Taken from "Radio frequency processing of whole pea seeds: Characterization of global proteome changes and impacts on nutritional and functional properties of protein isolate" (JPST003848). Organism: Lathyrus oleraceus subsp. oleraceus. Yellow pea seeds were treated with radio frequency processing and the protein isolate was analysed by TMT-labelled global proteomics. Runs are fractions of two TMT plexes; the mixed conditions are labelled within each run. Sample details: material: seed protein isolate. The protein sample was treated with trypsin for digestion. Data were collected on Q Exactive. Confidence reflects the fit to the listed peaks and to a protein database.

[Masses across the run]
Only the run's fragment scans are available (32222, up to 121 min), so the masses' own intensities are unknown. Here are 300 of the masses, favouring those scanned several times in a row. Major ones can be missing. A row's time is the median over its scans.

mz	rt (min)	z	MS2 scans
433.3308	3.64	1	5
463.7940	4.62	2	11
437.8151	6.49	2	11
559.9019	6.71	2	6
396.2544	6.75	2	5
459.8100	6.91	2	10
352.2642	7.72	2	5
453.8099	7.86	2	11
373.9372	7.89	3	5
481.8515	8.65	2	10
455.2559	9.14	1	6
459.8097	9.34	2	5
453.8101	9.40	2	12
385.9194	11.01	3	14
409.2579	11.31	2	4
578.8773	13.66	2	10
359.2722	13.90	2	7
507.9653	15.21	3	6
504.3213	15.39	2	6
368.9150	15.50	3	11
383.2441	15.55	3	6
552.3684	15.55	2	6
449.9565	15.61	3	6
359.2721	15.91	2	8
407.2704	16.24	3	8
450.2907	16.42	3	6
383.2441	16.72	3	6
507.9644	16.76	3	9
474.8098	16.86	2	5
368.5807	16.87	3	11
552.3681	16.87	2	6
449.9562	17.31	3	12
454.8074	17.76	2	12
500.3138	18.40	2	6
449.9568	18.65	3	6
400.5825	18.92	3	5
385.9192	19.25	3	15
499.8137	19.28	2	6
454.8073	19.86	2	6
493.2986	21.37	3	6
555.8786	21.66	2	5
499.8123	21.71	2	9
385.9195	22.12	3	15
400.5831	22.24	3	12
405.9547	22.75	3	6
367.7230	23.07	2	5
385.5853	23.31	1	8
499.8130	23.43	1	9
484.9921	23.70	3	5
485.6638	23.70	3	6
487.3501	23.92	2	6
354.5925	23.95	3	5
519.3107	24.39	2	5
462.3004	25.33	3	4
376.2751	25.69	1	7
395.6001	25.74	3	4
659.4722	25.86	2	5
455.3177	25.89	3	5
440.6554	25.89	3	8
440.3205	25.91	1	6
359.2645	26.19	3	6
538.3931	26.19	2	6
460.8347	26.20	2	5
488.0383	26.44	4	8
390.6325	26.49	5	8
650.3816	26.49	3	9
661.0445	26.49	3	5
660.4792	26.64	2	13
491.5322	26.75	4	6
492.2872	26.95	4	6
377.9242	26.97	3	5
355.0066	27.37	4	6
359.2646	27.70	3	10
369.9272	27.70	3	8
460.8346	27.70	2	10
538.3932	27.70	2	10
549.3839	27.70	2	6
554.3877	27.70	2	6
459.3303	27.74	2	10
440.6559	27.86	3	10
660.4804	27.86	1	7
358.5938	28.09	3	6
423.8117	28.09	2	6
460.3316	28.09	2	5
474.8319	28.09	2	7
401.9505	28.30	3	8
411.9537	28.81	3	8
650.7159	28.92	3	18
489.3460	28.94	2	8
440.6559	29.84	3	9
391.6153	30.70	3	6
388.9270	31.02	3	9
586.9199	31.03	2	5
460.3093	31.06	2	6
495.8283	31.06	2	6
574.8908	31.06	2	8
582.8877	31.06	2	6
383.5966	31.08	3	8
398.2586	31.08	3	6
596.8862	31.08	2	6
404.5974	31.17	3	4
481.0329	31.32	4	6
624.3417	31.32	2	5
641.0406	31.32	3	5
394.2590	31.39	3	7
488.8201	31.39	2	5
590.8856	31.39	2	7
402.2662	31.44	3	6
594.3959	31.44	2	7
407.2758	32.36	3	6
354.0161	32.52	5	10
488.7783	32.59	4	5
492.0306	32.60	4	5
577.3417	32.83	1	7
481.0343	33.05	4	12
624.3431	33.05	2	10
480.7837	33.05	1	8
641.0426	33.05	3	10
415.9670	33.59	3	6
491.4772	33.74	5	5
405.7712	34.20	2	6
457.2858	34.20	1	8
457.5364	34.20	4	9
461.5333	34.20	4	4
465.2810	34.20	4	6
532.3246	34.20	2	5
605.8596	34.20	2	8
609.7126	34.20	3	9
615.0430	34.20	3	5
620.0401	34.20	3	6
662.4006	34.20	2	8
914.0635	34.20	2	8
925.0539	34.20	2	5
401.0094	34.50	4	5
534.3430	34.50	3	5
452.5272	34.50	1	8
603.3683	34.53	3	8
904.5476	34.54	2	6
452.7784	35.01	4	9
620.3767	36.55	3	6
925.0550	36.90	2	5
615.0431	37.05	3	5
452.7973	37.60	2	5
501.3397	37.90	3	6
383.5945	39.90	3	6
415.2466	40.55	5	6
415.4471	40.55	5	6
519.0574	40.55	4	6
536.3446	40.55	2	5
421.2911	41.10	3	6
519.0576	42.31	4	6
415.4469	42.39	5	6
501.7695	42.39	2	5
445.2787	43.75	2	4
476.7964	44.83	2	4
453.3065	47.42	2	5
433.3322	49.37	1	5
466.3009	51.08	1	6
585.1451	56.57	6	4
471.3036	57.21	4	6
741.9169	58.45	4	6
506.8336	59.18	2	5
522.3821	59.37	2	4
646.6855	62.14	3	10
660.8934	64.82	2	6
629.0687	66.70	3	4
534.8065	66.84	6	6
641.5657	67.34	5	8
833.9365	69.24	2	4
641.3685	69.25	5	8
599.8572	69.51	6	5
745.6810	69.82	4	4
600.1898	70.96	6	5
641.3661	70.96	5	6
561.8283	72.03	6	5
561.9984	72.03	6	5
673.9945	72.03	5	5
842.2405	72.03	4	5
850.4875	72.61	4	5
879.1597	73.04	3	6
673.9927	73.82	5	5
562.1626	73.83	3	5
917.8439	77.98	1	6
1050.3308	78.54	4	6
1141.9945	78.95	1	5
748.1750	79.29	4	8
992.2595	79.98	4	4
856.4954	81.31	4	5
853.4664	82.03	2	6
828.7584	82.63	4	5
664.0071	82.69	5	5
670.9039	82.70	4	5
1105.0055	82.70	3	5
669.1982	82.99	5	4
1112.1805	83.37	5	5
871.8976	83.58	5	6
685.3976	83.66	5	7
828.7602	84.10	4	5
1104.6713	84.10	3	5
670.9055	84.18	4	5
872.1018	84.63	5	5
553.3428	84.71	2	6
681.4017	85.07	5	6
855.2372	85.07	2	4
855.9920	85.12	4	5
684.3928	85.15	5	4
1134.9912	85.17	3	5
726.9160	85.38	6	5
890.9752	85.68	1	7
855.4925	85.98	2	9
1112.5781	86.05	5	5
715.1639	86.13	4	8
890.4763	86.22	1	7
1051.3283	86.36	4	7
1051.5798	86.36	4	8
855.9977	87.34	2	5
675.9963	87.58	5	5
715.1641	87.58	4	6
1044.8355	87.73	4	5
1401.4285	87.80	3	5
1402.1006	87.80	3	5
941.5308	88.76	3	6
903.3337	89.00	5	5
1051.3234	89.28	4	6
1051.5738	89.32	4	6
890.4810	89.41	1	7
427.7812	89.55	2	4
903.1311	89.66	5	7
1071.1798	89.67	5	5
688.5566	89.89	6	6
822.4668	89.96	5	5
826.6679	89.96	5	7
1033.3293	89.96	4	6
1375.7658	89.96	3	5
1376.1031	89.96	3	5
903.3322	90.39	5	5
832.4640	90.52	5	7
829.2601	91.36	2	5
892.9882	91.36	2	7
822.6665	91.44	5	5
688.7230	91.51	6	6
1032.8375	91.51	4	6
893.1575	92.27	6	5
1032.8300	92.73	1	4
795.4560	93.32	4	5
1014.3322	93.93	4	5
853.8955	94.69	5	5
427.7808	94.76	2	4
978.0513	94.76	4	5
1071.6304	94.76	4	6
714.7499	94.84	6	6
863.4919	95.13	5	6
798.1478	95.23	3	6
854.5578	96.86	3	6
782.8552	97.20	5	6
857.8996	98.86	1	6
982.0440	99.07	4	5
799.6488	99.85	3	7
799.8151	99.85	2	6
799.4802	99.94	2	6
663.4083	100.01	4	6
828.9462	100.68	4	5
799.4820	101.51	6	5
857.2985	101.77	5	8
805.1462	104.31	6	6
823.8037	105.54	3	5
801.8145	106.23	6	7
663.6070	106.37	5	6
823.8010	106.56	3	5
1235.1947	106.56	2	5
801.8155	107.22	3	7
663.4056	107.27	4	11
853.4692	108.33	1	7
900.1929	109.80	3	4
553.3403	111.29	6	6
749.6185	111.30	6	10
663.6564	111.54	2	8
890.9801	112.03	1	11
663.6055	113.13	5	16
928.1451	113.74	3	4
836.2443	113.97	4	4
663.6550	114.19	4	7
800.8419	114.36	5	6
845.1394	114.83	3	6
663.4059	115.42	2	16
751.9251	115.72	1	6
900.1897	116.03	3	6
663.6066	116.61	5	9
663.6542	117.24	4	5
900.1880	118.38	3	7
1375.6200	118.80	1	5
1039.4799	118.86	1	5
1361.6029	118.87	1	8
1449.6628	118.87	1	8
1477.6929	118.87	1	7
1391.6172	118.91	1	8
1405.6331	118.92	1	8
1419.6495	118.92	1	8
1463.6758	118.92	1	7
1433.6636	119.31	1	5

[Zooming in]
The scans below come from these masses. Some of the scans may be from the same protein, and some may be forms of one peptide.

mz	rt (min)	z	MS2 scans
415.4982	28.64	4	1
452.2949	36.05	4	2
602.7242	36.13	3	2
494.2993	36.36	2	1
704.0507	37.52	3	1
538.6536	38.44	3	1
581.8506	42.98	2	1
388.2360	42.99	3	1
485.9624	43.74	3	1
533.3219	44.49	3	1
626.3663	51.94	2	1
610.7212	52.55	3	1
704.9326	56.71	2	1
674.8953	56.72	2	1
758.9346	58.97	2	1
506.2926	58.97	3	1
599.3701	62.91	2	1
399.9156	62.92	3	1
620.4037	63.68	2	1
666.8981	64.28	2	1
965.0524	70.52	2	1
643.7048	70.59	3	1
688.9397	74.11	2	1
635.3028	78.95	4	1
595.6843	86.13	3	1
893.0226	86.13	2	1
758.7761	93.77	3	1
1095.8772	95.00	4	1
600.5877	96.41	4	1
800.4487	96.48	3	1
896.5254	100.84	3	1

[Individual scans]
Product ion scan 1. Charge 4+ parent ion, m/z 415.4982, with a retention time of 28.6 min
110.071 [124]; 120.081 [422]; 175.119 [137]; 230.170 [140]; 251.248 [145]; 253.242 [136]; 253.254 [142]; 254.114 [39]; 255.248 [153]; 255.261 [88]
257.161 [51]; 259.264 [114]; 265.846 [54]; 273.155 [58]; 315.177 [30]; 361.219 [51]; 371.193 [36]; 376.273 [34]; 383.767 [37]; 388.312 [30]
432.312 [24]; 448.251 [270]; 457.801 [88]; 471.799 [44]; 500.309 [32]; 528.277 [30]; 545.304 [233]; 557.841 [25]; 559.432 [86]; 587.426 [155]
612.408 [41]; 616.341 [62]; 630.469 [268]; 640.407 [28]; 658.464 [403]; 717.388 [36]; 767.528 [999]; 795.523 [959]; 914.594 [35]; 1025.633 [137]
Sequence: (tmt)-K(tmt)AHFTAPSSVR
Conf.: 99%
Peaks accounted for: 767.528 = a3; 795.523 = b3; 120.081 = immonium F; 658.464 = b2; 448.251 = y4; 630.469 = a2; 545.304 = y5; 587.426 = b1; 230.170 = intact tag; 1025.633 = b5-H2O; 175.119 = y1; 110.071 = immonium H; 559.432 = a1; 616.341 = y6; 273.155 = y5 2+; 265.846 = b3 3+; 257.161 = y2-NH3; 361.219 = y3; 471.799 = b4 2+; 371.193 = int PSSV; 717.388 = y7; 528.277 = y5-NH3; 557.841 = b6 2+

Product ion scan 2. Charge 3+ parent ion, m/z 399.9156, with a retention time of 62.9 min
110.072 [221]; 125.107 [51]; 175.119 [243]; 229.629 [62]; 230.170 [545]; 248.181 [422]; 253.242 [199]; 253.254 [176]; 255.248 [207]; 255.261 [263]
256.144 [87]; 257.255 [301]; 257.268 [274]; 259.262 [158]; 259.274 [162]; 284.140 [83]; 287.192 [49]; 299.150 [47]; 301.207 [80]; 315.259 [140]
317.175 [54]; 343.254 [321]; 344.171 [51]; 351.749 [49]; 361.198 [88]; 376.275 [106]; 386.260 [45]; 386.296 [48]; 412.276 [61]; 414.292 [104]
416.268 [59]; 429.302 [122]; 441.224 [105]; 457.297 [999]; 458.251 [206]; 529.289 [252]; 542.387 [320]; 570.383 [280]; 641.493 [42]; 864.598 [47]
Sequence: (tmt)-LNIVAPWR
Conf.: 99%
Peaks accounted for: 457.297 = b2; 230.170 = intact tag; 343.254 = b1; 542.387 = a3; 570.383 = b3; 529.289 = y4; 175.119 = y1; 458.251 = y3; 315.259 = a1; 429.302 = a2; 441.224 = y3-NH3; 361.198 = y2; 256.144 = int PW-CO; 284.140 = int PW; 229.629 = y3 2+; 344.171 = y2-NH3

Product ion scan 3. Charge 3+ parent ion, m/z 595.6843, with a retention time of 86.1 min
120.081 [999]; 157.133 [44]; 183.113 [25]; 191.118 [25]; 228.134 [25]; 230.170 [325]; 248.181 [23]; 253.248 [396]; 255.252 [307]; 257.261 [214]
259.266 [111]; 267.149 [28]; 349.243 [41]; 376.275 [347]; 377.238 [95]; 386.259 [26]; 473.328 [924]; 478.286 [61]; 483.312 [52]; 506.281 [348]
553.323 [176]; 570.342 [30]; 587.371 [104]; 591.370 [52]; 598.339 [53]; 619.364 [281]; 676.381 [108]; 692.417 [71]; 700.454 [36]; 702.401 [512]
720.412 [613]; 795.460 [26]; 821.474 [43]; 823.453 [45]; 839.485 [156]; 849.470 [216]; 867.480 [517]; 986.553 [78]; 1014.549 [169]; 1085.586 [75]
Sequence: (tmt)-FELTFFALNPK(tmt)
Conf.: 99%
Peaks accounted for: 120.081 = immonium F; 473.328 = y2; 720.412 = b4; 867.480 = b5; 702.401 = b4-H2O; 506.281 = b2; 376.275 = y1; 230.170 = intact tag; 619.364 = b3; 849.470 = b5-H2O; 1014.549 = b6; 839.485 = a5; 587.371 = y3; 377.238 = b1; 986.553 = a6; 1085.586 = b7; 692.417 = a4; 478.286 = a2; 591.370 = a3; 349.243 = a1; 700.454 = y4; 570.342 = y3-NH3; 228.134 = int LN

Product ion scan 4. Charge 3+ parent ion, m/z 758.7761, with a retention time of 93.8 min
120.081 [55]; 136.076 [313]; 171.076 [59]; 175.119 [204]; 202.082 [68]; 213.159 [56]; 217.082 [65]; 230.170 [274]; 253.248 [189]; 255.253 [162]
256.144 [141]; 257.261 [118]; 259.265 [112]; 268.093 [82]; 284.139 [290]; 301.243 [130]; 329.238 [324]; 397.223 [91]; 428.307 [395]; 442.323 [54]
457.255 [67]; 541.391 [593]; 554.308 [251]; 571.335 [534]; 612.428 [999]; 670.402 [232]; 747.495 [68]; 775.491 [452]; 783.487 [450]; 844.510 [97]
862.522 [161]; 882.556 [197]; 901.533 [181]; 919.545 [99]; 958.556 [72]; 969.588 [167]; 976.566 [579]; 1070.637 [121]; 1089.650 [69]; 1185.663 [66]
Sequence: (tmt)-VVLAYSGGLDTSVIVPWLR
Conf.: 99%
Peaks accounted for: 612.428 = b4; 541.391 = b3; 976.566 = b8; 571.335 = y4; 775.491 = b5; 783.487 = y6; 428.307 = b2; 329.238 = b1; 136.076 = immonium Y; 284.139 = int PW; 230.170 = intact tag; 554.308 = y4-NH3; 670.402 = y5; 175.119 = y1; 882.556 = y7; 901.533 = b7-H2O; 969.588 = y8; 862.522 = b6; 256.144 = int PW-CO; 301.243 = a1; 1070.637 = y9; 919.545 = b7; 844.510 = b6-H2O; 397.223 = int PWL; 958.556 = b8-H2O; 1089.650 = b9; 202.082 = int SGG; 747.495 = a5; 457.255 = y3-NH3; 1185.663 = y10; 217.082 = int DT; 213.159 = int VL

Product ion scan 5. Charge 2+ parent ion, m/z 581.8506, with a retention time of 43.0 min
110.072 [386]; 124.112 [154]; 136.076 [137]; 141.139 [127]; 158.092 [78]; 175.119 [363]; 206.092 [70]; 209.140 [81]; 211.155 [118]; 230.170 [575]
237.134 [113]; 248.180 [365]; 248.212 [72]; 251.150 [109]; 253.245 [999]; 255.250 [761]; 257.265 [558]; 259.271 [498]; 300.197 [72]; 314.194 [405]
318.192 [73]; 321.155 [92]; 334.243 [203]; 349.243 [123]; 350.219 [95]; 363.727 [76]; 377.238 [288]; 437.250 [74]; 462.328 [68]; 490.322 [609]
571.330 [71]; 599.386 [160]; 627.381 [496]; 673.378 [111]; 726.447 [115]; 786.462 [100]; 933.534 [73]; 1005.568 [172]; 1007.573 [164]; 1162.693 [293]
Sequence: (tmt)-FLHVVYR
Conf.: 99%
Peaks accounted for: 490.322 = b2; 230.170 = intact tag; 627.381 = b3; 110.072 = immonium H; 175.119 = y1; 1162.693 = p; 377.238 = b1; 599.386 = a3; 136.076 = immonium Y; 349.243 = a1; 726.447 = b4; 673.378 = y5; 786.462 = y6; 350.219 = int LHV; 321.155 = y2-NH3; 158.092 = y1-NH3; 363.727 = b4 2+; 437.250 = y3; 462.328 = a2

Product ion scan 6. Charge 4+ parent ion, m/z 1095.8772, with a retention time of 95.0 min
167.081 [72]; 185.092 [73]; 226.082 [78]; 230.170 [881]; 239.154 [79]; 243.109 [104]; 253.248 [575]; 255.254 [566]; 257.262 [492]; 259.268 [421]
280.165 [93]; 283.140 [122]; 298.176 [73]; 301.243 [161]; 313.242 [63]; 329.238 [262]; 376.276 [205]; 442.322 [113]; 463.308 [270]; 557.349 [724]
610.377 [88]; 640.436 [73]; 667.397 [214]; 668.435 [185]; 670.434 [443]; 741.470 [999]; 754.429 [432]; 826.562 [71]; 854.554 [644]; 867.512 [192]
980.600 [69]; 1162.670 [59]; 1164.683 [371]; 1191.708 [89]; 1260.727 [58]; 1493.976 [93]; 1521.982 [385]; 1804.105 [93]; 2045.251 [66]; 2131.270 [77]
Sequence: not identified

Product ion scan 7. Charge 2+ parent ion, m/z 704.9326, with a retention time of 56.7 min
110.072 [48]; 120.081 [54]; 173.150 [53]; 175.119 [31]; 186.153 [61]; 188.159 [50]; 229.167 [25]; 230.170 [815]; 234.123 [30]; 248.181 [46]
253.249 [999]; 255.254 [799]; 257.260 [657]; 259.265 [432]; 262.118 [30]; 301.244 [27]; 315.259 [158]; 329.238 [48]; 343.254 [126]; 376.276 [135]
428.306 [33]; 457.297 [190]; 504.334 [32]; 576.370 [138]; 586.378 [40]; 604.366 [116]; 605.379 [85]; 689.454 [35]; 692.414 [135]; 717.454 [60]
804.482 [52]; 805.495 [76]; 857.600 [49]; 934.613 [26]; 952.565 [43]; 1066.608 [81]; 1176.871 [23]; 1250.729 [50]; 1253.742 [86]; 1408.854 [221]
Sequence: (tmt)-INFLSTQK(tmt)
Conf.: 99%
Peaks accounted for: 230.170 = intact tag; 1408.854 = p; 457.297 = b2; 315.259 = a1; 576.370 = a3; 376.276 = y1; 692.414 = y4; 343.254 = b1; 604.366 = b3; 605.379 = y3; 1066.608 = y7; 805.495 = y5; 717.454 = b4; 120.081 = immonium F; 804.482 = b5; 952.565 = y6; 689.454 = a4; 504.334 = y2

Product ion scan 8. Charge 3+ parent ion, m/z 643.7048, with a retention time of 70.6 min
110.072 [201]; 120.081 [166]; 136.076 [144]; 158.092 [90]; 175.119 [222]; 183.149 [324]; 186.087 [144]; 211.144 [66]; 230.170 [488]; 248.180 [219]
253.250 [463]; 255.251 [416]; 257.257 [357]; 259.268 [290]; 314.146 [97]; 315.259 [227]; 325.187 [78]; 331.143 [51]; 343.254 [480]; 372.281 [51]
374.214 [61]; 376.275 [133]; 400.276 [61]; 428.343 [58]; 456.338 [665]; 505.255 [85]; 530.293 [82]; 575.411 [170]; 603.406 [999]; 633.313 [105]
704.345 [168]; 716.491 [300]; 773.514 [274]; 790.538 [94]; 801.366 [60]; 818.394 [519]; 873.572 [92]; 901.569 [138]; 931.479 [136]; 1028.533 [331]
Sequence: (tmt)-IIFIGQPINAQMAQR
Conf.: 99%
Peaks accounted for: 603.406 = b3; 456.338 = b2; 818.394 = y7; 230.170 = intact tag; 343.254 = b1; 1028.533 = y9; 183.149 = int PI-CO; 716.491 = b4; 773.514 = b5; 315.259 = a1; 175.119 = y1; 575.411 = a3; 704.345 = y6; 120.081 = immonium F; 186.087 = int GQ; 901.569 = b6; 931.479 = y8; 633.313 = y5; 314.146 = int NAQ; 873.572 = a6; 158.092 = y1-NH3; 505.255 = y4; 325.187 = int PIN; 211.144 = int PI; 374.214 = y3; 801.366 = y7-NH3; 428.343 = a2; 331.143 = int AQM

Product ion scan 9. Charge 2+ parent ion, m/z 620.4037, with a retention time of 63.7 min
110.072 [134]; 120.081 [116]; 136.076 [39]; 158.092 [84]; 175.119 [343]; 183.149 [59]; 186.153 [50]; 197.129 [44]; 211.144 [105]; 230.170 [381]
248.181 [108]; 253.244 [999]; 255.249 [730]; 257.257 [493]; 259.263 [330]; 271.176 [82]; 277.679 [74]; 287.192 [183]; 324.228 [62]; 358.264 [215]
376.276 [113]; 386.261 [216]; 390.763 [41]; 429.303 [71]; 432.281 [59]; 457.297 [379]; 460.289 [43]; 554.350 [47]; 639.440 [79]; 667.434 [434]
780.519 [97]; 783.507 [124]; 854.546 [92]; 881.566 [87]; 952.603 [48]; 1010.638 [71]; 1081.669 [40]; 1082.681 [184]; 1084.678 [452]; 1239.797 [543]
Sequence: (tmt)-GVAPLLTALR
Conf.: 99%
Peaks accounted for: 1239.797 = p; 667.434 = b5; 230.170 = intact tag; 457.297 = b3; 175.119 = y1; 386.261 = b2; 358.264 = a2; 287.192 = b1; 783.507 = y7; 780.519 = b6; 854.546 = y8; 881.566 = b7; 158.092 = y1-NH3; 271.176 = y2-NH3; 639.440 = a5; 429.303 = a3; 324.228 = int PLL; 952.603 = b8; 554.350 = b4; 460.289 = y4

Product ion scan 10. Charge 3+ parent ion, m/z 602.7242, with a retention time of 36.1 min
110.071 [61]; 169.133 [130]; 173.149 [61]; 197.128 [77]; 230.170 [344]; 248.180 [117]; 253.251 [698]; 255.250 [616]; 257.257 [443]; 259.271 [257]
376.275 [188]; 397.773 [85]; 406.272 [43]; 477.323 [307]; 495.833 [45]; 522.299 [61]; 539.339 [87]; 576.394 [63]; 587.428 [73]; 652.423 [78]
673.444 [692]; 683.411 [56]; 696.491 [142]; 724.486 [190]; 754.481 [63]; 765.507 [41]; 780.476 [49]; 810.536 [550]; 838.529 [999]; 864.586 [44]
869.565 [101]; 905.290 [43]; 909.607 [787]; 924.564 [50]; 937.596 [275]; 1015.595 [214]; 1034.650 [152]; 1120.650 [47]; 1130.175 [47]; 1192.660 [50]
Sequence: (tmt)-K(tmt)HNVPVPVTK(tmt)
Conf.: 99%
Peaks accounted for: 838.529 = b3; 909.607 = a4; 673.444 = y4; 810.536 = a3; 230.170 = intact tag; 477.323 = y2; 937.596 = b4; 724.486 = b2; 376.275 = y1; 1034.650 = b5; 696.491 = a2; 169.133 = int VP-CO; 869.565 = y6; 197.128 = int VP; 587.428 = b1; 576.394 = y3; 110.071 = immonium H

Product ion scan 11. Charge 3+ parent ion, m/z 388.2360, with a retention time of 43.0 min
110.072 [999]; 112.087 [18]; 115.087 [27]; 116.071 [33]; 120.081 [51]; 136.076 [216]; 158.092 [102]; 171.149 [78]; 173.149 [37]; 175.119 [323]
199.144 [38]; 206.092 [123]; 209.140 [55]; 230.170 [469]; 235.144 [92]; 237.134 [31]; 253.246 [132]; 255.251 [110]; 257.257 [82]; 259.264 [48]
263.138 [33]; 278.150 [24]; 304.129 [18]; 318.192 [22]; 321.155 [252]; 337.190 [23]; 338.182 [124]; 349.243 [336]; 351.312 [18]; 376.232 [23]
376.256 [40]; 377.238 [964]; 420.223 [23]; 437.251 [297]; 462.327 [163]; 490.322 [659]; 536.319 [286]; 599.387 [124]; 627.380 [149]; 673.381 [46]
The same neutral mass as scan 5, in a different charge state and at about the same time. The peaks in common include scan 5's b1, b2, b3, y1, y3 and y5.
Sequence: (tmt)-FLHVVYR
Conf.: 99%
Peaks accounted for: 110.072 = immonium H; 377.238 = b1; 490.322 = b2; 230.170 = intact tag; 349.243 = a1; 175.119 = y1; 437.251 = y3; 536.319 = y4; 321.155 = y2-NH3; 136.076 = immonium Y; 462.327 = a2; 627.380 = b3; 599.387 = a3; 338.182 = y2; 158.092 = y1-NH3; 235.144 = int VY-CO; 171.149 = int VV-CO; 209.140 = int HV-CO; 120.081 = immonium F; 673.381 = y5; 199.144 = int VV; 263.138 = int VY; 237.134 = int HV; 420.223 = y3-NH3; 337.190 = y5 2+; 112.087 = immonium R-NH3

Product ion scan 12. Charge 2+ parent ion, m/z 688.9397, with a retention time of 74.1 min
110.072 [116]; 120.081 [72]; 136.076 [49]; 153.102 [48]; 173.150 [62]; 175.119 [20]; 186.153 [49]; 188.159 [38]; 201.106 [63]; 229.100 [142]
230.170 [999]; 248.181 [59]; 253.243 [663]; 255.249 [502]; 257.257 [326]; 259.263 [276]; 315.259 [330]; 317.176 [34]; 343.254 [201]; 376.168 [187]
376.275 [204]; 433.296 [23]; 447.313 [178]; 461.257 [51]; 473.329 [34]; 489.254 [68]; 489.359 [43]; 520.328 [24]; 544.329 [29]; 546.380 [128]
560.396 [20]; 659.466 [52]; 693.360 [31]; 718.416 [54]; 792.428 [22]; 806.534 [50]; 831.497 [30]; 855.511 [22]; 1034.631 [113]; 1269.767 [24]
Sequence: (tmt)-IPMFIVAK(tmt)
Conf.: 99%
Peaks accounted for: 230.170 = intact tag; 315.259 = a1; 376.275 = y1; 343.254 = b1; 376.168 = int PMF; 447.313 = y2; 546.380 = y3; 1034.631 = y7; 120.081 = immonium F; 489.254 = int PMFI; 718.416 = b4; 659.466 = y4; 806.534 = y5; 831.497 = b5

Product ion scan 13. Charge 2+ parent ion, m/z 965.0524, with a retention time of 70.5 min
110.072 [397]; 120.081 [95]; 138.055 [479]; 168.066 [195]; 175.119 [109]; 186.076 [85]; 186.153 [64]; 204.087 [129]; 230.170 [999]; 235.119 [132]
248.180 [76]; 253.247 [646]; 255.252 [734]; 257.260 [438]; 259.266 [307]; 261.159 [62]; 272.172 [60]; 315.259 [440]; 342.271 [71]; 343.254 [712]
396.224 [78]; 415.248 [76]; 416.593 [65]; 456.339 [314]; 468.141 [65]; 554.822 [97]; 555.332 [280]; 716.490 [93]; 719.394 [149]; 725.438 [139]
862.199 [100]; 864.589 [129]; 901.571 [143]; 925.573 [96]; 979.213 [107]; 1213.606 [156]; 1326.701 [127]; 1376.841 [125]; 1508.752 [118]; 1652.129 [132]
Same neutral mass as scan 8, at another charge and at about the same time. Shared peaks include that scan's b1, b2, b4, b6 and y1.
Sequence: (tmt)-IIFIGQPINAQMAQR
Conf.: 90%
Peaks accounted for: 230.170 = intact tag; 343.254 = b1; 315.259 = a1; 456.339 = b2; 1213.606 = y11; 901.571 = b6; 1326.701 = y12; 175.119 = y1; 120.081 = immonium F; 716.490 = b4; 396.224 = int IGQP

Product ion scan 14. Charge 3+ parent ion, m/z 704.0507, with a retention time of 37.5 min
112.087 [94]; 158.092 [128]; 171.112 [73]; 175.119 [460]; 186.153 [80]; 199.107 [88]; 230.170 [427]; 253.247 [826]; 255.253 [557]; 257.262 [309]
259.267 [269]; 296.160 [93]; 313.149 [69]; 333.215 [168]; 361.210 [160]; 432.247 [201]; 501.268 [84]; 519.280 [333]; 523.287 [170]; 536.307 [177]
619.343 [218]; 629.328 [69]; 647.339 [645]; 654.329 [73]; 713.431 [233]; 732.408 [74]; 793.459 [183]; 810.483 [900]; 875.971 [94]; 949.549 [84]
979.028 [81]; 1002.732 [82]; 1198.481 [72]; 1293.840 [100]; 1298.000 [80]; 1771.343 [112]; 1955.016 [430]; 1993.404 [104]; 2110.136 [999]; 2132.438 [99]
Sequence: (tmt)-MASQPTNNARPPTVQIR
Conf.: 90%
Peaks accounted for: 2110.136 = p; 810.483 = y7; 647.339 = b4; 175.119 = y1; 230.170 = intact tag; 519.280 = b3; 713.431 = y6; 619.343 = a4; 432.247 = b2; 793.459 = y7-NH3; 523.287 = int PPTVQ; 333.215 = a1; 361.210 = b1; 158.092 = y1-NH3; 112.087 = immonium R-NH3; 296.160 = int PPT; 501.268 = b3-H2O; 949.549 = y8-NH3; 732.408 = y13 2+; 654.329 = int PTNNAR; 313.149 = int SQP; 629.328 = b4-H2O

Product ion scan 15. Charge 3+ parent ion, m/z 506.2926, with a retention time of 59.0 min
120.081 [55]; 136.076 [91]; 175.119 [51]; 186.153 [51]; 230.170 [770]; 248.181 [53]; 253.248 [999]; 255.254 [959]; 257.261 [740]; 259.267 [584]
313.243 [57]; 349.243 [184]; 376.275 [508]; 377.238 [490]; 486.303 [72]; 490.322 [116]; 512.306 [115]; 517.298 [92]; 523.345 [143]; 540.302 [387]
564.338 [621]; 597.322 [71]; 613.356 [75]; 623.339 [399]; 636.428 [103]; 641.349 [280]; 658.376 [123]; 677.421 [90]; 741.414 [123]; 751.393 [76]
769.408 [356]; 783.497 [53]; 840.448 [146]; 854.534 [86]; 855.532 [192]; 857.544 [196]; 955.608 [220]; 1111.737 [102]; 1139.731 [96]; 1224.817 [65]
Sequence: (tmt)-FYTQALGMK(tmt)
Conf.: 99%
Peaks accounted for: 230.170 = intact tag; 564.338 = y3; 376.275 = y1; 377.238 = b1; 623.339 = b3-H2O; 540.302 = b2; 769.408 = b4; 641.349 = b3; 349.243 = a1; 840.448 = b5; 741.414 = a4; 512.306 = a2; 136.076 = immonium Y; 677.421 = y4; 751.393 = b4-H2O; 613.356 = a3; 120.081 = immonium F

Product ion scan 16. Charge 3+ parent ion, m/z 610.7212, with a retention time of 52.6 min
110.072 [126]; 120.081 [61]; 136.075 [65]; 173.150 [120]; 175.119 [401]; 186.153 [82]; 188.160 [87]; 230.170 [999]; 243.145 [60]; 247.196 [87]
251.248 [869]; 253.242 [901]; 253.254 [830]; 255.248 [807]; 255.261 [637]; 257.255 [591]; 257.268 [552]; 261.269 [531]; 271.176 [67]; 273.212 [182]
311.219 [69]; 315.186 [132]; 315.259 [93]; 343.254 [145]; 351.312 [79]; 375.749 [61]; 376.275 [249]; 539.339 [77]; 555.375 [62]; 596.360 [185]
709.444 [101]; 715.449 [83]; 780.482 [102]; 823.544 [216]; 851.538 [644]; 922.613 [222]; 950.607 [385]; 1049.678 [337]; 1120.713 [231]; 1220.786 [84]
Sequence: (tmt)-K(tmt)YTVVALGYK(tmt) with an M+1 precursor
Conf.: 99%
Peaks accounted for: 230.170 = intact tag; 851.538 = b3; 950.607 = b4; 1049.678 = b5; 376.275 = y1; 1120.713 = b6; 922.613 = a4; 823.544 = a3; 596.360 = y3; 780.482 = y5; 709.444 = y4; 539.339 = y2; 136.075 = immonium Y; 375.749 = b2 2+

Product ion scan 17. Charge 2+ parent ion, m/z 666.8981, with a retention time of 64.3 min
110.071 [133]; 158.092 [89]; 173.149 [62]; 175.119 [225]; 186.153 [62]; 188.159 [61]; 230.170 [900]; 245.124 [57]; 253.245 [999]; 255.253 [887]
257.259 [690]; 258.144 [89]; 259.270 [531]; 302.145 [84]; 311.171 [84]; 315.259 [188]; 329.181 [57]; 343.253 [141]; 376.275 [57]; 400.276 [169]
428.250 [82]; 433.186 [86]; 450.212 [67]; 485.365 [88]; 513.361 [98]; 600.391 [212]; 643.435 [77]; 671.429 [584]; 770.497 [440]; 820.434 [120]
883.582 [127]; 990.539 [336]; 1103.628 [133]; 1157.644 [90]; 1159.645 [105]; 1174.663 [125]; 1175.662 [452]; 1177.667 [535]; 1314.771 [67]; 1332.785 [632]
Sequence: (tmt)-LGLSAVIMGSR
Conf.: 99%
Peaks accounted for: 230.170 = intact tag; 1332.785 = p; 671.429 = b5; 770.497 = b6; 990.539 = y10; 175.119 = y1; 600.391 = b4; 315.259 = a1; 400.276 = b2; 343.253 = b1; 883.582 = b7; 820.434 = y8; 513.361 = b3; 158.092 = y1-NH3; 258.144 = int GLS; 485.365 = a3; 433.186 = y4-NH3; 302.145 = y3-NH3; 643.435 = a5; 450.212 = y4; 245.124 = y2-NH3; 329.181 = int GLSA

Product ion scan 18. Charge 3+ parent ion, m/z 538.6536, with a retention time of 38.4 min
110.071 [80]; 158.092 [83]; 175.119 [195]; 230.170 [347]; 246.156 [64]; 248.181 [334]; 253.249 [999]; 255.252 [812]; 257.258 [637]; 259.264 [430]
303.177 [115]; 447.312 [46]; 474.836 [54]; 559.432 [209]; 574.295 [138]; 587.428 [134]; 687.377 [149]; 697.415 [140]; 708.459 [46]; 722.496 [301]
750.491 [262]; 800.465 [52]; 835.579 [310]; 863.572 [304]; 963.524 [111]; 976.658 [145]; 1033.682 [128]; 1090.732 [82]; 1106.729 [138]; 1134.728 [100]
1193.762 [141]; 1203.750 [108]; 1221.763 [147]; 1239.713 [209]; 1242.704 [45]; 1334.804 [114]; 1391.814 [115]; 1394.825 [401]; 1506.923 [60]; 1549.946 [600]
Sequence: (tmt)-K(tmt)YLLGTSM(ox)AR
Conf.: 99%
Peaks accounted for: 230.170 = intact tag; 835.579 = a3; 863.572 = b3; 722.496 = a2; 750.491 = b2; 559.432 = a1; 175.119 = y1; 687.377 = y7-CH4SO; 1221.763 = b7; 976.658 = b4; 1193.762 = a7; 574.295 = y6-CH4SO; 1106.729 = a6; 587.428 = b1; 1033.682 = b5; 963.524 = y9-CH4SO; 1203.750 = b7-H2O; 1134.728 = b6; 158.092 = y1-NH3; 246.156 = y2; 800.465 = y8-CH4SO

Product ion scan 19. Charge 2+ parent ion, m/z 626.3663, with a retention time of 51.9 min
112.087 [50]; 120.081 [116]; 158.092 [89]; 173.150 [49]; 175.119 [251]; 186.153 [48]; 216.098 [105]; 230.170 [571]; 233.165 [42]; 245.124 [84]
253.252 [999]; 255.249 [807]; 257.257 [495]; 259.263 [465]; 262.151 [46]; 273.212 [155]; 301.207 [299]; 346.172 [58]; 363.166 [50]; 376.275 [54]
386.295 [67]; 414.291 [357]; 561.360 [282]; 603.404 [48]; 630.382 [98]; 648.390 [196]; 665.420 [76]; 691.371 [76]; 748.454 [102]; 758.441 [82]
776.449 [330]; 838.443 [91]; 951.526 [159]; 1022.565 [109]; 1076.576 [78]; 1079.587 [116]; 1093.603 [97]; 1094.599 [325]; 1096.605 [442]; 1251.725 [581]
Sequence: (tmt)-ALFSQITSR
Conf.: 99%
Peaks accounted for: 1251.725 = p; 230.170 = intact tag; 414.291 = b2; 776.449 = b5; 301.207 = b1; 561.360 = b3; 175.119 = y1; 648.390 = b4; 951.526 = y8; 273.212 = a1; 120.081 = immonium F; 748.454 = a5; 630.382 = b4-H2O; 838.443 = y7; 158.092 = y1-NH3; 245.124 = y2-NH3; 758.441 = b5-H2O; 691.371 = y6; 386.295 = a2; 346.172 = y3-NH3; 112.087 = immonium R-NH3; 363.166 = int FSQ; 262.151 = y2

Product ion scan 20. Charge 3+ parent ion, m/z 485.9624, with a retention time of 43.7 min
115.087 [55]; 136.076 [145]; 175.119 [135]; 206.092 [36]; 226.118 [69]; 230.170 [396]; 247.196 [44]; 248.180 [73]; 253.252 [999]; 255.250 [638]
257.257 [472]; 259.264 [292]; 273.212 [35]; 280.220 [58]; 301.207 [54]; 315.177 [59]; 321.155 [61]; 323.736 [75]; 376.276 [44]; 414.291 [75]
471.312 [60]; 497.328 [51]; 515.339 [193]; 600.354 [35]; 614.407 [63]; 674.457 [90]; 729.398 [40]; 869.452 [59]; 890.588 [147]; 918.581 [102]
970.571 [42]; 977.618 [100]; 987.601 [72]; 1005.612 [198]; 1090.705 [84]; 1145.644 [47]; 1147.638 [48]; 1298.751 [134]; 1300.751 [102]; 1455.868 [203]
Sequence: (tmt)-K(tmt)SPFSLYR
Conf.: 99%
Peaks accounted for: 230.170 = intact tag; 1455.868 = p; 1005.612 = b5; 890.588 = a4; 136.076 = immonium Y; 175.119 = y1; 918.581 = b4; 977.618 = a5; 674.457 = b2; 987.601 = b5-H2O; 321.155 = y2-NH3; 869.452 = y7

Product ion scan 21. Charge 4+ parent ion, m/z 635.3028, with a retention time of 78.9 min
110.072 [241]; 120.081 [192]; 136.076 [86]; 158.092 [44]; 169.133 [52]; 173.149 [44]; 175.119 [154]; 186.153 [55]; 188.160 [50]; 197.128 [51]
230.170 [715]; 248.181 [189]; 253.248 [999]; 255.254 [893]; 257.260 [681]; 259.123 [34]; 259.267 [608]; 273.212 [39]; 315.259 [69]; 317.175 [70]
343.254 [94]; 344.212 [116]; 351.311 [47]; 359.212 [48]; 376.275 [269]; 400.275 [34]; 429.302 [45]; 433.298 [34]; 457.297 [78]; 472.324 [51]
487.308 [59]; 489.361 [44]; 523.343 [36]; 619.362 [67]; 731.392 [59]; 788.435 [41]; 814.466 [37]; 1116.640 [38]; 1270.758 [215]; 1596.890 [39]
Sequence: [+229.1629]-LGSVSDYC[+45.9877]VHHC[+45.9877]VC[+45.9877]PVVVVR
Conf.: 90%
Peaks accounted for: 230.170 = intact tag; 110.072 = immonium H; 175.119 = y1; 343.254 = b1; 136.076 = immonium Y; 315.259 = a1; 487.308 = b3; 472.324 = y4; 158.092 = y1-NH3; 788.435 = b6; 400.275 = b2

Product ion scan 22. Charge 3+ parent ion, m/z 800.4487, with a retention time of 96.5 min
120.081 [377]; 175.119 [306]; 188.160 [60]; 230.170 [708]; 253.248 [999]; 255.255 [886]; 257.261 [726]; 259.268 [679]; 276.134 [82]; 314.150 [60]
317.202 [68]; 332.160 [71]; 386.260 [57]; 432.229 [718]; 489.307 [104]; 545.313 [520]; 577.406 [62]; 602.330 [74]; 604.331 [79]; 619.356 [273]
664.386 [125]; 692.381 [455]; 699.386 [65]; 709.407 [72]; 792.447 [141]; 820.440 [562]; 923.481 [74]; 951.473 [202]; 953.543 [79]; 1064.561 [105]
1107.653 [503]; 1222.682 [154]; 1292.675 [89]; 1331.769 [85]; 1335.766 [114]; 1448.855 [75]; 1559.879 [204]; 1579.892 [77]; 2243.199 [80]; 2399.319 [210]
Sequence: (tmt)-SDLFQMLLDMK(tmt)PSFIR
Conf.: 99%
Peaks accounted for: 432.229 = b2; 230.170 = intact tag; 820.440 = b5; 545.313 = b3; 1107.653 = y7; 692.381 = b4; 120.081 = immonium F; 175.119 = y1; 619.356 = y5; 2399.319 = p; 951.473 = b6; 1222.682 = y8; 792.447 = a5; 664.386 = a4; 1335.766 = y9; 1064.561 = b7; 489.307 = int MK(tmt); 1292.675 = b9; 276.134 = int FQ; 604.331 = int DMK(tmt); 1579.892 = y11; 1448.855 = y10; 602.330 = y5-NH3; 923.481 = a6; 332.160 = int PSF; 317.202 = b1; 314.150 = int PSF-H2O

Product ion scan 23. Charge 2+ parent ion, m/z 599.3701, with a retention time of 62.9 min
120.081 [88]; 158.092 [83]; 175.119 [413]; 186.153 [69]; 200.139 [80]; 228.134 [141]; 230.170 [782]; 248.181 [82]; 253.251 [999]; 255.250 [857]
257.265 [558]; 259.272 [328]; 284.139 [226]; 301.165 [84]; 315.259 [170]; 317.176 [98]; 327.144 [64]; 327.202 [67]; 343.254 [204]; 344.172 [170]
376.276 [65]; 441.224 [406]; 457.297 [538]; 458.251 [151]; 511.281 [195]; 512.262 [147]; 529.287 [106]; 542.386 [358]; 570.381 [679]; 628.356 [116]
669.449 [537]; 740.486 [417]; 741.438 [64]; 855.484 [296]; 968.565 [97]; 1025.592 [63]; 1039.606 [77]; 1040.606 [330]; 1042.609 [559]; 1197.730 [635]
The same neutral mass as scan 2, in a different charge state and at about the same time. The peaks in common include that scan's b1, b2, b3, y1, y3 and y4.
Sequence: (tmt)-LNIVAPWR
Conf.: 99%
Peaks accounted for: 230.170 = intact tag; 570.381 = b3; 1197.730 = p; 457.297 = b2; 669.449 = b4; 740.486 = b5; 175.119 = y1; 441.224 = y3-NH3; 542.386 = a3; 855.484 = y7; 284.139 = int PW; 343.254 = b1; 511.281 = y4-H2O; 344.172 = y2-NH3; 315.259 = a1; 458.251 = y3; 512.262 = y4-NH3; 228.134 = int NI; 628.356 = y5; 529.287 = y4; 158.092 = y1-NH3; 200.139 = int NI-CO; 327.202 = int NIV; 741.438 = y6

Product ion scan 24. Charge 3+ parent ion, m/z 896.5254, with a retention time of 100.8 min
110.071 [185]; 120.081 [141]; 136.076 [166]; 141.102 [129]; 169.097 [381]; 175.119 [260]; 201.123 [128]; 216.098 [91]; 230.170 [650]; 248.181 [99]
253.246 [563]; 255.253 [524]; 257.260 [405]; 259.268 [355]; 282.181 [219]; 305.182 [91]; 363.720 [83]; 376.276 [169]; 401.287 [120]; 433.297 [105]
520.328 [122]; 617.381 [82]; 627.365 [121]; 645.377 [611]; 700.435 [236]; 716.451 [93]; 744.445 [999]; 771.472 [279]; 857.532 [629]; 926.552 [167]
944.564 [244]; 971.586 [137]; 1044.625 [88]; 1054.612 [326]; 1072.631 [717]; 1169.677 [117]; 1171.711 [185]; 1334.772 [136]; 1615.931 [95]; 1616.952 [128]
Sequence: (tmt)-LNSTVISQPALYVTSLAAVELLR
Conf.: 99%
Peaks accounted for: 744.445 = b5; 1072.631 = b8; 230.170 = intact tag; 857.532 = b6; 645.377 = b4; 169.097 = int PA; 1054.612 = b8-H2O; 771.472 = y7; 175.119 = y1; 944.564 = b7; 700.435 = y6; 282.181 = int PAL; 1171.711 = y11; 926.552 = b7-H2O; 136.076 = immonium Y; 971.586 = y9; 1334.772 = y12; 141.102 = int PA-CO; 201.123 = int TV; 627.365 = b4-H2O; 401.287 = y3; 1169.677 = b9; 1615.931 = b13; 716.451 = a5; 216.098 = int SQ; 1044.625 = a8; 617.381 = a4

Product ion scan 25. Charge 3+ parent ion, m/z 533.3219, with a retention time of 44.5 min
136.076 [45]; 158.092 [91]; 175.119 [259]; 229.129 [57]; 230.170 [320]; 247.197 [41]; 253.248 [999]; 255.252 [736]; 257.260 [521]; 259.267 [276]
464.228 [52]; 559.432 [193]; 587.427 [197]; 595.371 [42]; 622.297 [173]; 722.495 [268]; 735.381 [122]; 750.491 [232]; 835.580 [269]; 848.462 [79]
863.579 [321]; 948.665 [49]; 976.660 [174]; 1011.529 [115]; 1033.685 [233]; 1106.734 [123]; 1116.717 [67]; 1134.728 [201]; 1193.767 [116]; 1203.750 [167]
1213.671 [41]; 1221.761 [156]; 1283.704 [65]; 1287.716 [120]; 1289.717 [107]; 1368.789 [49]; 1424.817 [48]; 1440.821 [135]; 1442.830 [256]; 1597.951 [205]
Compared with scan 18, the neutral mass is about 16.00 Da lighter. The peaks in common include scan 18's b1, b2, b3, b4, b5, b6, b7 and y1.
Sequence: (tmt)-K(tmt)YLLGTSMAR
Conf.: 99%
Peaks accounted for: 863.579 = b3; 230.170 = intact tag; 835.580 = a3; 722.495 = a2; 175.119 = y1; 1033.685 = b5; 750.491 = b2; 1597.951 = p; 1134.728 = b6; 587.427 = b1; 559.432 = a1; 976.660 = b4; 622.297 = y6; 1203.750 = b7-H2O; 1221.761 = b7; 1106.734 = a6; 735.381 = y7; 1193.767 = a7; 1011.529 = y9; 158.092 = y1-NH3; 848.462 = y8; 1116.717 = b6-H2O; 229.129 = y2-NH3; 464.228 = y4; 948.665 = a4; 136.076 = immonium Y

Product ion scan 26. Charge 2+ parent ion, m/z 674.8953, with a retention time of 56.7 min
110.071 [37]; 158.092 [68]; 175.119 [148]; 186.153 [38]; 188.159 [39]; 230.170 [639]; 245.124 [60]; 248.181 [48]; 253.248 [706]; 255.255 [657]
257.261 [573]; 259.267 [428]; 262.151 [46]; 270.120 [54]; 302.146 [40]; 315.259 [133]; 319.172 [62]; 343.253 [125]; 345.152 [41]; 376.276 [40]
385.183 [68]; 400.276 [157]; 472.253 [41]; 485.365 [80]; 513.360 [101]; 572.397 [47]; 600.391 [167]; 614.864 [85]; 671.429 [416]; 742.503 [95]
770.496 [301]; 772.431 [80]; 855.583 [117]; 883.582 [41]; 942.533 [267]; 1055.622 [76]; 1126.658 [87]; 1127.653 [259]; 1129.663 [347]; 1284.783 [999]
Relative to scan 17, this peptide measures about 15.99 Da heavier. The peaks in common include that scan's b1, b2, b3, b4, b5, b6, b7 and y1.
Sequence: (tmt)-LGLSAVIM(ox)GSR
Conf.: 99%
Peaks accounted for: 230.170 = intact tag; 671.429 = b5; 770.496 = b6; 942.533 = y10-CH4SO; 600.391 = b4; 400.276 = b2; 175.119 = y1; 315.259 = a1; 343.253 = b1; 855.583 = a7; 513.360 = b3; 742.503 = a6; 772.431 = y8-CH4SO; 485.365 = a3; 158.092 = y1-NH3; 319.172 = y3; 245.124 = y2-NH3; 572.397 = a4; 262.151 = y2; 883.582 = b7; 302.146 = y3-NH3

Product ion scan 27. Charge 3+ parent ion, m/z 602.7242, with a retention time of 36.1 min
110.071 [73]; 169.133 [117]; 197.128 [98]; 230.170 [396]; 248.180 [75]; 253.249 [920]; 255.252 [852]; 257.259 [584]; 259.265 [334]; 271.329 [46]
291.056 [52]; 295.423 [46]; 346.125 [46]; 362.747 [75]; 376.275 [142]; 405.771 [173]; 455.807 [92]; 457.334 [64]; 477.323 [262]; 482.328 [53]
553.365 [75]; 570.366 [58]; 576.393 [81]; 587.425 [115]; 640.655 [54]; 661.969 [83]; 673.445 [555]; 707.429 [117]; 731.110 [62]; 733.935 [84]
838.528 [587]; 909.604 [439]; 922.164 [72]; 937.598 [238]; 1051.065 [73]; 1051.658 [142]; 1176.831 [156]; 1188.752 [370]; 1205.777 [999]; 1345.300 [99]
Same precursor as scan 10 and at about the same time. Shared peaks include that scan's b1, b3, b4, y1, y2, y3 and y4.
Sequence: (tmt)-K(tmt)HNVPVPVTK(tmt)
Conf.: 99%
Peaks accounted for: 838.528 = b3; 673.445 = y4; 909.604 = a4; 230.170 = intact tag; 477.323 = y2; 937.598 = b4; 376.275 = y1; 707.429 = b9-NH3 2+; 587.425 = b1; 576.393 = y3; 362.747 = b2 2+; 110.071 = immonium H

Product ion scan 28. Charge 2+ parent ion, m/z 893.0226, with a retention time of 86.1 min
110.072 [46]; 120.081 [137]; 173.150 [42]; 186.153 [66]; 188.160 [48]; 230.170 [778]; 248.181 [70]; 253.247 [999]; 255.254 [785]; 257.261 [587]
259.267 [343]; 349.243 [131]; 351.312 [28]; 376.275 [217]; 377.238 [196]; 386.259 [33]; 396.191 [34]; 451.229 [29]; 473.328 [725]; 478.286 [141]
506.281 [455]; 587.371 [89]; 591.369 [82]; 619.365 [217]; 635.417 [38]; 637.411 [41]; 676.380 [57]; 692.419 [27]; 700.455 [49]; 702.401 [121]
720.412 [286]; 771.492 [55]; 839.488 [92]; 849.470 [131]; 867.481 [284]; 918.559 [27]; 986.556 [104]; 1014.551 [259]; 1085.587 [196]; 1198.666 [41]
The same neutral mass as scan 3, at another charge and at about the same time. Recurring here: scan 3's b4, b5, b6, b7, y1, y2, y3 and y4.
Sequence: (tmt)-FELTFFALNPK(tmt)
Conf.: 99%
Peaks accounted for: 230.170 = intact tag; 473.328 = y2; 506.281 = b2; 720.412 = b4; 867.481 = b5; 1014.551 = b6; 376.275 = y1; 619.365 = b3; 1085.587 = b7; 377.238 = b1; 478.286 = a2; 120.081 = immonium F; 849.470 = b5-H2O; 349.243 = a1; 702.401 = b4-H2O; 986.556 = a6; 839.488 = a5; 587.371 = y3; 591.369 = a3; 771.492 = y5; 700.455 = y4; 1198.666 = b8; 396.191 = int TFF; 692.419 = a4; 918.559 = y6

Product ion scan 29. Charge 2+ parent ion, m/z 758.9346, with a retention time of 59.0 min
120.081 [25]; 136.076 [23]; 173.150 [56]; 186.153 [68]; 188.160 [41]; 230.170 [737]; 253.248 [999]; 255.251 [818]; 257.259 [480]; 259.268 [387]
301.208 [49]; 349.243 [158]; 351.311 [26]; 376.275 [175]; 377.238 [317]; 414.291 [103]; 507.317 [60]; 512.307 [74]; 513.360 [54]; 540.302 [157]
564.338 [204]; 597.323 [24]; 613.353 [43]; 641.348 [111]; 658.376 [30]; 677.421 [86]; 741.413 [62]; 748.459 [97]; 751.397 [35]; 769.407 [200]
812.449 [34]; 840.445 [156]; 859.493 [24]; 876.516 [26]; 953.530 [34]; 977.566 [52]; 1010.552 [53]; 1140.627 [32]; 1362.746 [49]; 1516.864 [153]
Same neutral mass as scan 15, in a different charge state and at about the same time. Recurring here: scan 15's b1, b2, b3, b4, b5, y1, y3 and y4.
Sequence: (tmt)-FYTQALGMK(tmt)
Conf.: 99%
Peaks accounted for: 230.170 = intact tag; 377.238 = b1; 564.338 = y3; 769.407 = b4; 376.275 = y1; 349.243 = a1; 540.302 = b2; 840.445 = b5; 1516.864 = p; 641.348 = b3; 748.459 = y5; 677.421 = y4; 512.307 = a2; 741.413 = a4; 507.317 = y2; 1010.552 = b7; 977.566 = y7; 613.353 = a3; 751.397 = b4-H2O; 812.449 = a5; 953.530 = b6; 1140.627 = y8; 876.516 = y6; 120.081 = immonium F; 859.493 = y6-NH3; 136.076 = immonium Y

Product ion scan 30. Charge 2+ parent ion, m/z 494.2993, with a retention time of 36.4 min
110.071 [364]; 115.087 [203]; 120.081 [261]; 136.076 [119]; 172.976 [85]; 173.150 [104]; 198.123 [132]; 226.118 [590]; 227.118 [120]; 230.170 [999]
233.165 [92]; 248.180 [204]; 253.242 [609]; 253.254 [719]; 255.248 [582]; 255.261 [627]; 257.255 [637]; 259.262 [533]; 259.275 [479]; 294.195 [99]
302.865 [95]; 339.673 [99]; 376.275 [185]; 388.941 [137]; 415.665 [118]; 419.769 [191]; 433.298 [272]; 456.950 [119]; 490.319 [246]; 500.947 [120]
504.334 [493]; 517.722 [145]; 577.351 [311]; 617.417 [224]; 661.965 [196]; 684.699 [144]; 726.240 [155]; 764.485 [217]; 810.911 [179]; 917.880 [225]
Sequence: unknown

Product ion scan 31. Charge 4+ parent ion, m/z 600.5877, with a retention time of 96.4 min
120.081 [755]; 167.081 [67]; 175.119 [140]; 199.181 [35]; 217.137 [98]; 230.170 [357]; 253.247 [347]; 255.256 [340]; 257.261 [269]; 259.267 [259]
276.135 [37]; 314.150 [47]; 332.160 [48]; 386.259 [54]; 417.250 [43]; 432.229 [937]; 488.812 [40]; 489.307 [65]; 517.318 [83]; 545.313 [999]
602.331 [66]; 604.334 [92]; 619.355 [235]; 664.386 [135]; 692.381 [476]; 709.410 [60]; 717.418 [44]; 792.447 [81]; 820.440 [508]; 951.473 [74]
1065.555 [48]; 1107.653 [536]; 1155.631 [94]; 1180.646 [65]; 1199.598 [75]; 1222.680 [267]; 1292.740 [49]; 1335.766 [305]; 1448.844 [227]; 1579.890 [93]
The same neutral mass as scan 22, at another charge and at about the same time. Shared peaks include that scan's b6, y1, y5, y7, y8, y9, y10 and y11.
Sequence: (tmt)-SDLFQMLLDMK(tmt)PSFIR
Conf.: 99%
Peaks accounted for: 545.313 = b3; 432.229 = b2; 120.081 = immonium F; 1107.653 = y7; 820.440 = b5; 692.381 = b4; 230.170 = intact tag; 1335.766 = y9; 1222.680 = y8; 619.355 = y5; 1448.844 = y10; 175.119 = y1; 664.386 = a4; 1579.890 = y11; 604.334 = int DMK(tmt); 517.318 = a3; 792.447 = a5; 951.473 = b6; 602.331 = y5-NH3; 489.307 = int MK(tmt); 332.160 = int PSF; 314.150 = int PSF-H2O; 717.418 = int LDMK(tmt); 488.812 = y6 2+; 276.135 = int FQ

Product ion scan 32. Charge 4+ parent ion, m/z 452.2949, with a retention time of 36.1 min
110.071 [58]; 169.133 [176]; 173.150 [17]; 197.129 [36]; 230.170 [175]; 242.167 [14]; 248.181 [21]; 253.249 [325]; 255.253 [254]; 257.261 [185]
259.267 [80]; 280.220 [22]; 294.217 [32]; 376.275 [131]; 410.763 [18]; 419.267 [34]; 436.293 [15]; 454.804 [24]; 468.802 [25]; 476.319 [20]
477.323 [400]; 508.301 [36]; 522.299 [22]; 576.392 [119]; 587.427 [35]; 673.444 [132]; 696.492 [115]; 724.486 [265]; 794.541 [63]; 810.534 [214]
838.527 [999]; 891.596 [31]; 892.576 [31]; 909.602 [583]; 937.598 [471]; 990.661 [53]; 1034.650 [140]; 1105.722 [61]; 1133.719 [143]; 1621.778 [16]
The same neutral mass as scan 10, in a different charge state and at about the same time. Recurring here: scan 10's b2, b3, b4, b5, y1, y2, y3 and y4.
Sequence: (tmt)-K(tmt)HNVPVPVTK(tmt)
Conf.: 99%
Peaks accounted for: 838.527 = b3; 909.602 = a4; 937.598 = b4; 477.323 = y2; 724.486 = b2; 810.534 = a3; 169.133 = int VP-CO; 230.170 = intact tag; 1133.719 = b6; 1034.650 = b5; 673.444 = y4; 376.275 = y1; 576.392 = y3; 696.492 = a2; 1105.722 = a6; 110.071 = immonium H; 197.129 = int VP; 587.427 = b1; 294.217 = b1 2+; 410.763 = b3-H2O 2+; 242.167 = b2 3+

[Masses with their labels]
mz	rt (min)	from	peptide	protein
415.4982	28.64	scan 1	(tmt)-K(tmt)AHFTAPSSVR	60S ribosomal protein L26A (A0A9D5B266)
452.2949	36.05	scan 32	(tmt)-K(tmt)HNVPVPVTK(tmt)	argininosuccinate synthase (A0A9D4XBQ5)
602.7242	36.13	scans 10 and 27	(tmt)-K(tmt)HNVPVPVTK(tmt)	argininosuccinate synthase (A0A9D4XBQ5)
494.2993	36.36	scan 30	unknown	-
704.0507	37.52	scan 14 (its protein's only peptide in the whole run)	(tmt)-MASQPTNNARPPTVQIR	Ras- protein RABD2a (A0A9D4XW79) (rests on one peptide)
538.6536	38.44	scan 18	(tmt)-K(tmt)YLLGTSM(ox)AR	argininosuccinate synthase (A0A9D4XBQ5)
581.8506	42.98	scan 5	(tmt)-FLHVVYR	lactoylglutathione lyase (A0A9D5AMM0)
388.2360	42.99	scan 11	(tmt)-FLHVVYR	lactoylglutathione lyase (A0A9D5AMM0)
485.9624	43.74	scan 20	(tmt)-K(tmt)SPFSLYR	argininosuccinate synthase (A0A9D4XBQ5)
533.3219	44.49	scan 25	(tmt)-K(tmt)YLLGTSMAR	argininosuccinate synthase (A0A9D4XBQ5)
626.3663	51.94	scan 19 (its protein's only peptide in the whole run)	(tmt)-ALFSQITSR	NAD(P)-binding domain-containing protein (A0A9D5A2H6) (rests on one peptide)
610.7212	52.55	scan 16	(tmt)-K(tmt)YTVVALGYK(tmt) with an M+1 precursor	lactoylglutathione lyase (A0A9D5AMM0)
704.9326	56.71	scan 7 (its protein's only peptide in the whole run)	(tmt)-INFLSTQK(tmt)	NADH dehydrogenase [ubiquinone] iron-sulfur protein 4, mitochondrial (A0A9D4XCW7) (rests on one peptide)
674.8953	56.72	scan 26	(tmt)-LGLSAVIM(ox)GSR	Universal stress protein phos34 (A0A9D5ASI6)
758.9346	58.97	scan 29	(tmt)-FYTQALGMK(tmt)	lactoylglutathione lyase (A0A9D5AMM0)
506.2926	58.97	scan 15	(tmt)-FYTQALGMK(tmt)	lactoylglutathione lyase (A0A9D5AMM0)
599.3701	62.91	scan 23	(tmt)-LNIVAPWR	argininosuccinate synthase (A0A9D4XBQ5)
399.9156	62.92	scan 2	(tmt)-LNIVAPWR	argininosuccinate synthase (A0A9D4XBQ5)
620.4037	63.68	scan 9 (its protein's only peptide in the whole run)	(tmt)-GVAPLLTALR	COP9 signalosome complex subunit 3 (A0A9D5BGX5) (rests on one peptide)
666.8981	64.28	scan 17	(tmt)-LGLSAVIMGSR	Universal stress protein phos34 (A0A9D5ASI6)
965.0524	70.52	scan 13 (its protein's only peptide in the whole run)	(tmt)-IIFIGQPINAQMAQR	ATP-dependent Clp protease proteolytic subunit (A0A9D4VTQ9) (rests on one peptide)
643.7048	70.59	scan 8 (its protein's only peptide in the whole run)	(tmt)-IIFIGQPINAQMAQR	ATP-dependent Clp protease proteolytic subunit (A0A9D4VTQ9) (rests on one peptide)
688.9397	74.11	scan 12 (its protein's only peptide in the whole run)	(tmt)-IPMFIVAK(tmt)	Prolyl endopeptidase (A0A9D4WH88) (rests on one peptide)
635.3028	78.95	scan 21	[+229.1629]-LGSVSDYC[+45.9877]VHHC[+45.9877]VC[+45.9877]PVVVVR	Universal stress protein phos34 (A0A9D5ASI6)
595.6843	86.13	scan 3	(tmt)-FELTFFALNPK(tmt)	argininosuccinate synthase (A0A9D4XBQ5)
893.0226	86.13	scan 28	(tmt)-FELTFFALNPK(tmt)	argininosuccinate synthase (A0A9D4XBQ5)
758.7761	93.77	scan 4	(tmt)-VVLAYSGGLDTSVIVPWLR	argininosuccinate synthase (A0A9D4XBQ5)
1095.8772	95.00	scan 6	unknown	-
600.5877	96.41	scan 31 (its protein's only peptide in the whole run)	(tmt)-SDLFQMLLDMK(tmt)PSFIR	Aspartate-semialdehyde dehydrogenase-like protein (A0A9D4XWN3) (rests on one peptide)
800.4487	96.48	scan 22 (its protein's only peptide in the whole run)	(tmt)-SDLFQMLLDMK(tmt)PSFIR	Aspartate-semialdehyde dehydrogenase-like protein (A0A9D4XWN3) (rests on one peptide)
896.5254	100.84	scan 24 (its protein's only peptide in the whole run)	(tmt)-LNSTVISQPALYVTSLAAVELLR	Malonyl-CoA:ACP transacylase (MAT) domain-containing protein (A0A9D4WU58) (rests on one peptide)

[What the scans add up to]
- Scans 2, 3, 4, 10, 18, 20, 23, 25, 27, 28 and 32: 6 peptides of argininosuccinate synthase (KIW84_042023, A0A9D4XBQ5). These scans cover residues 83-101, 164-173, 206-224, 240-249 and 433-440 of its 478 residues.
- Scans 5, 11, 15, 16 and 29: 3 peptides of lactoylglutathione lyase (KIW84_040171, A0A9D5AMM0). These scans cover residues 17-23, 33-41 and 182-191 of its 282 residues.
- Scans 17, 21 and 26: 2 peptides of Universal stress protein phos34 (KIW84_044052, A0A9D5ASI6). These scans cover residues 172-182 and 195-214 of its 329 residues.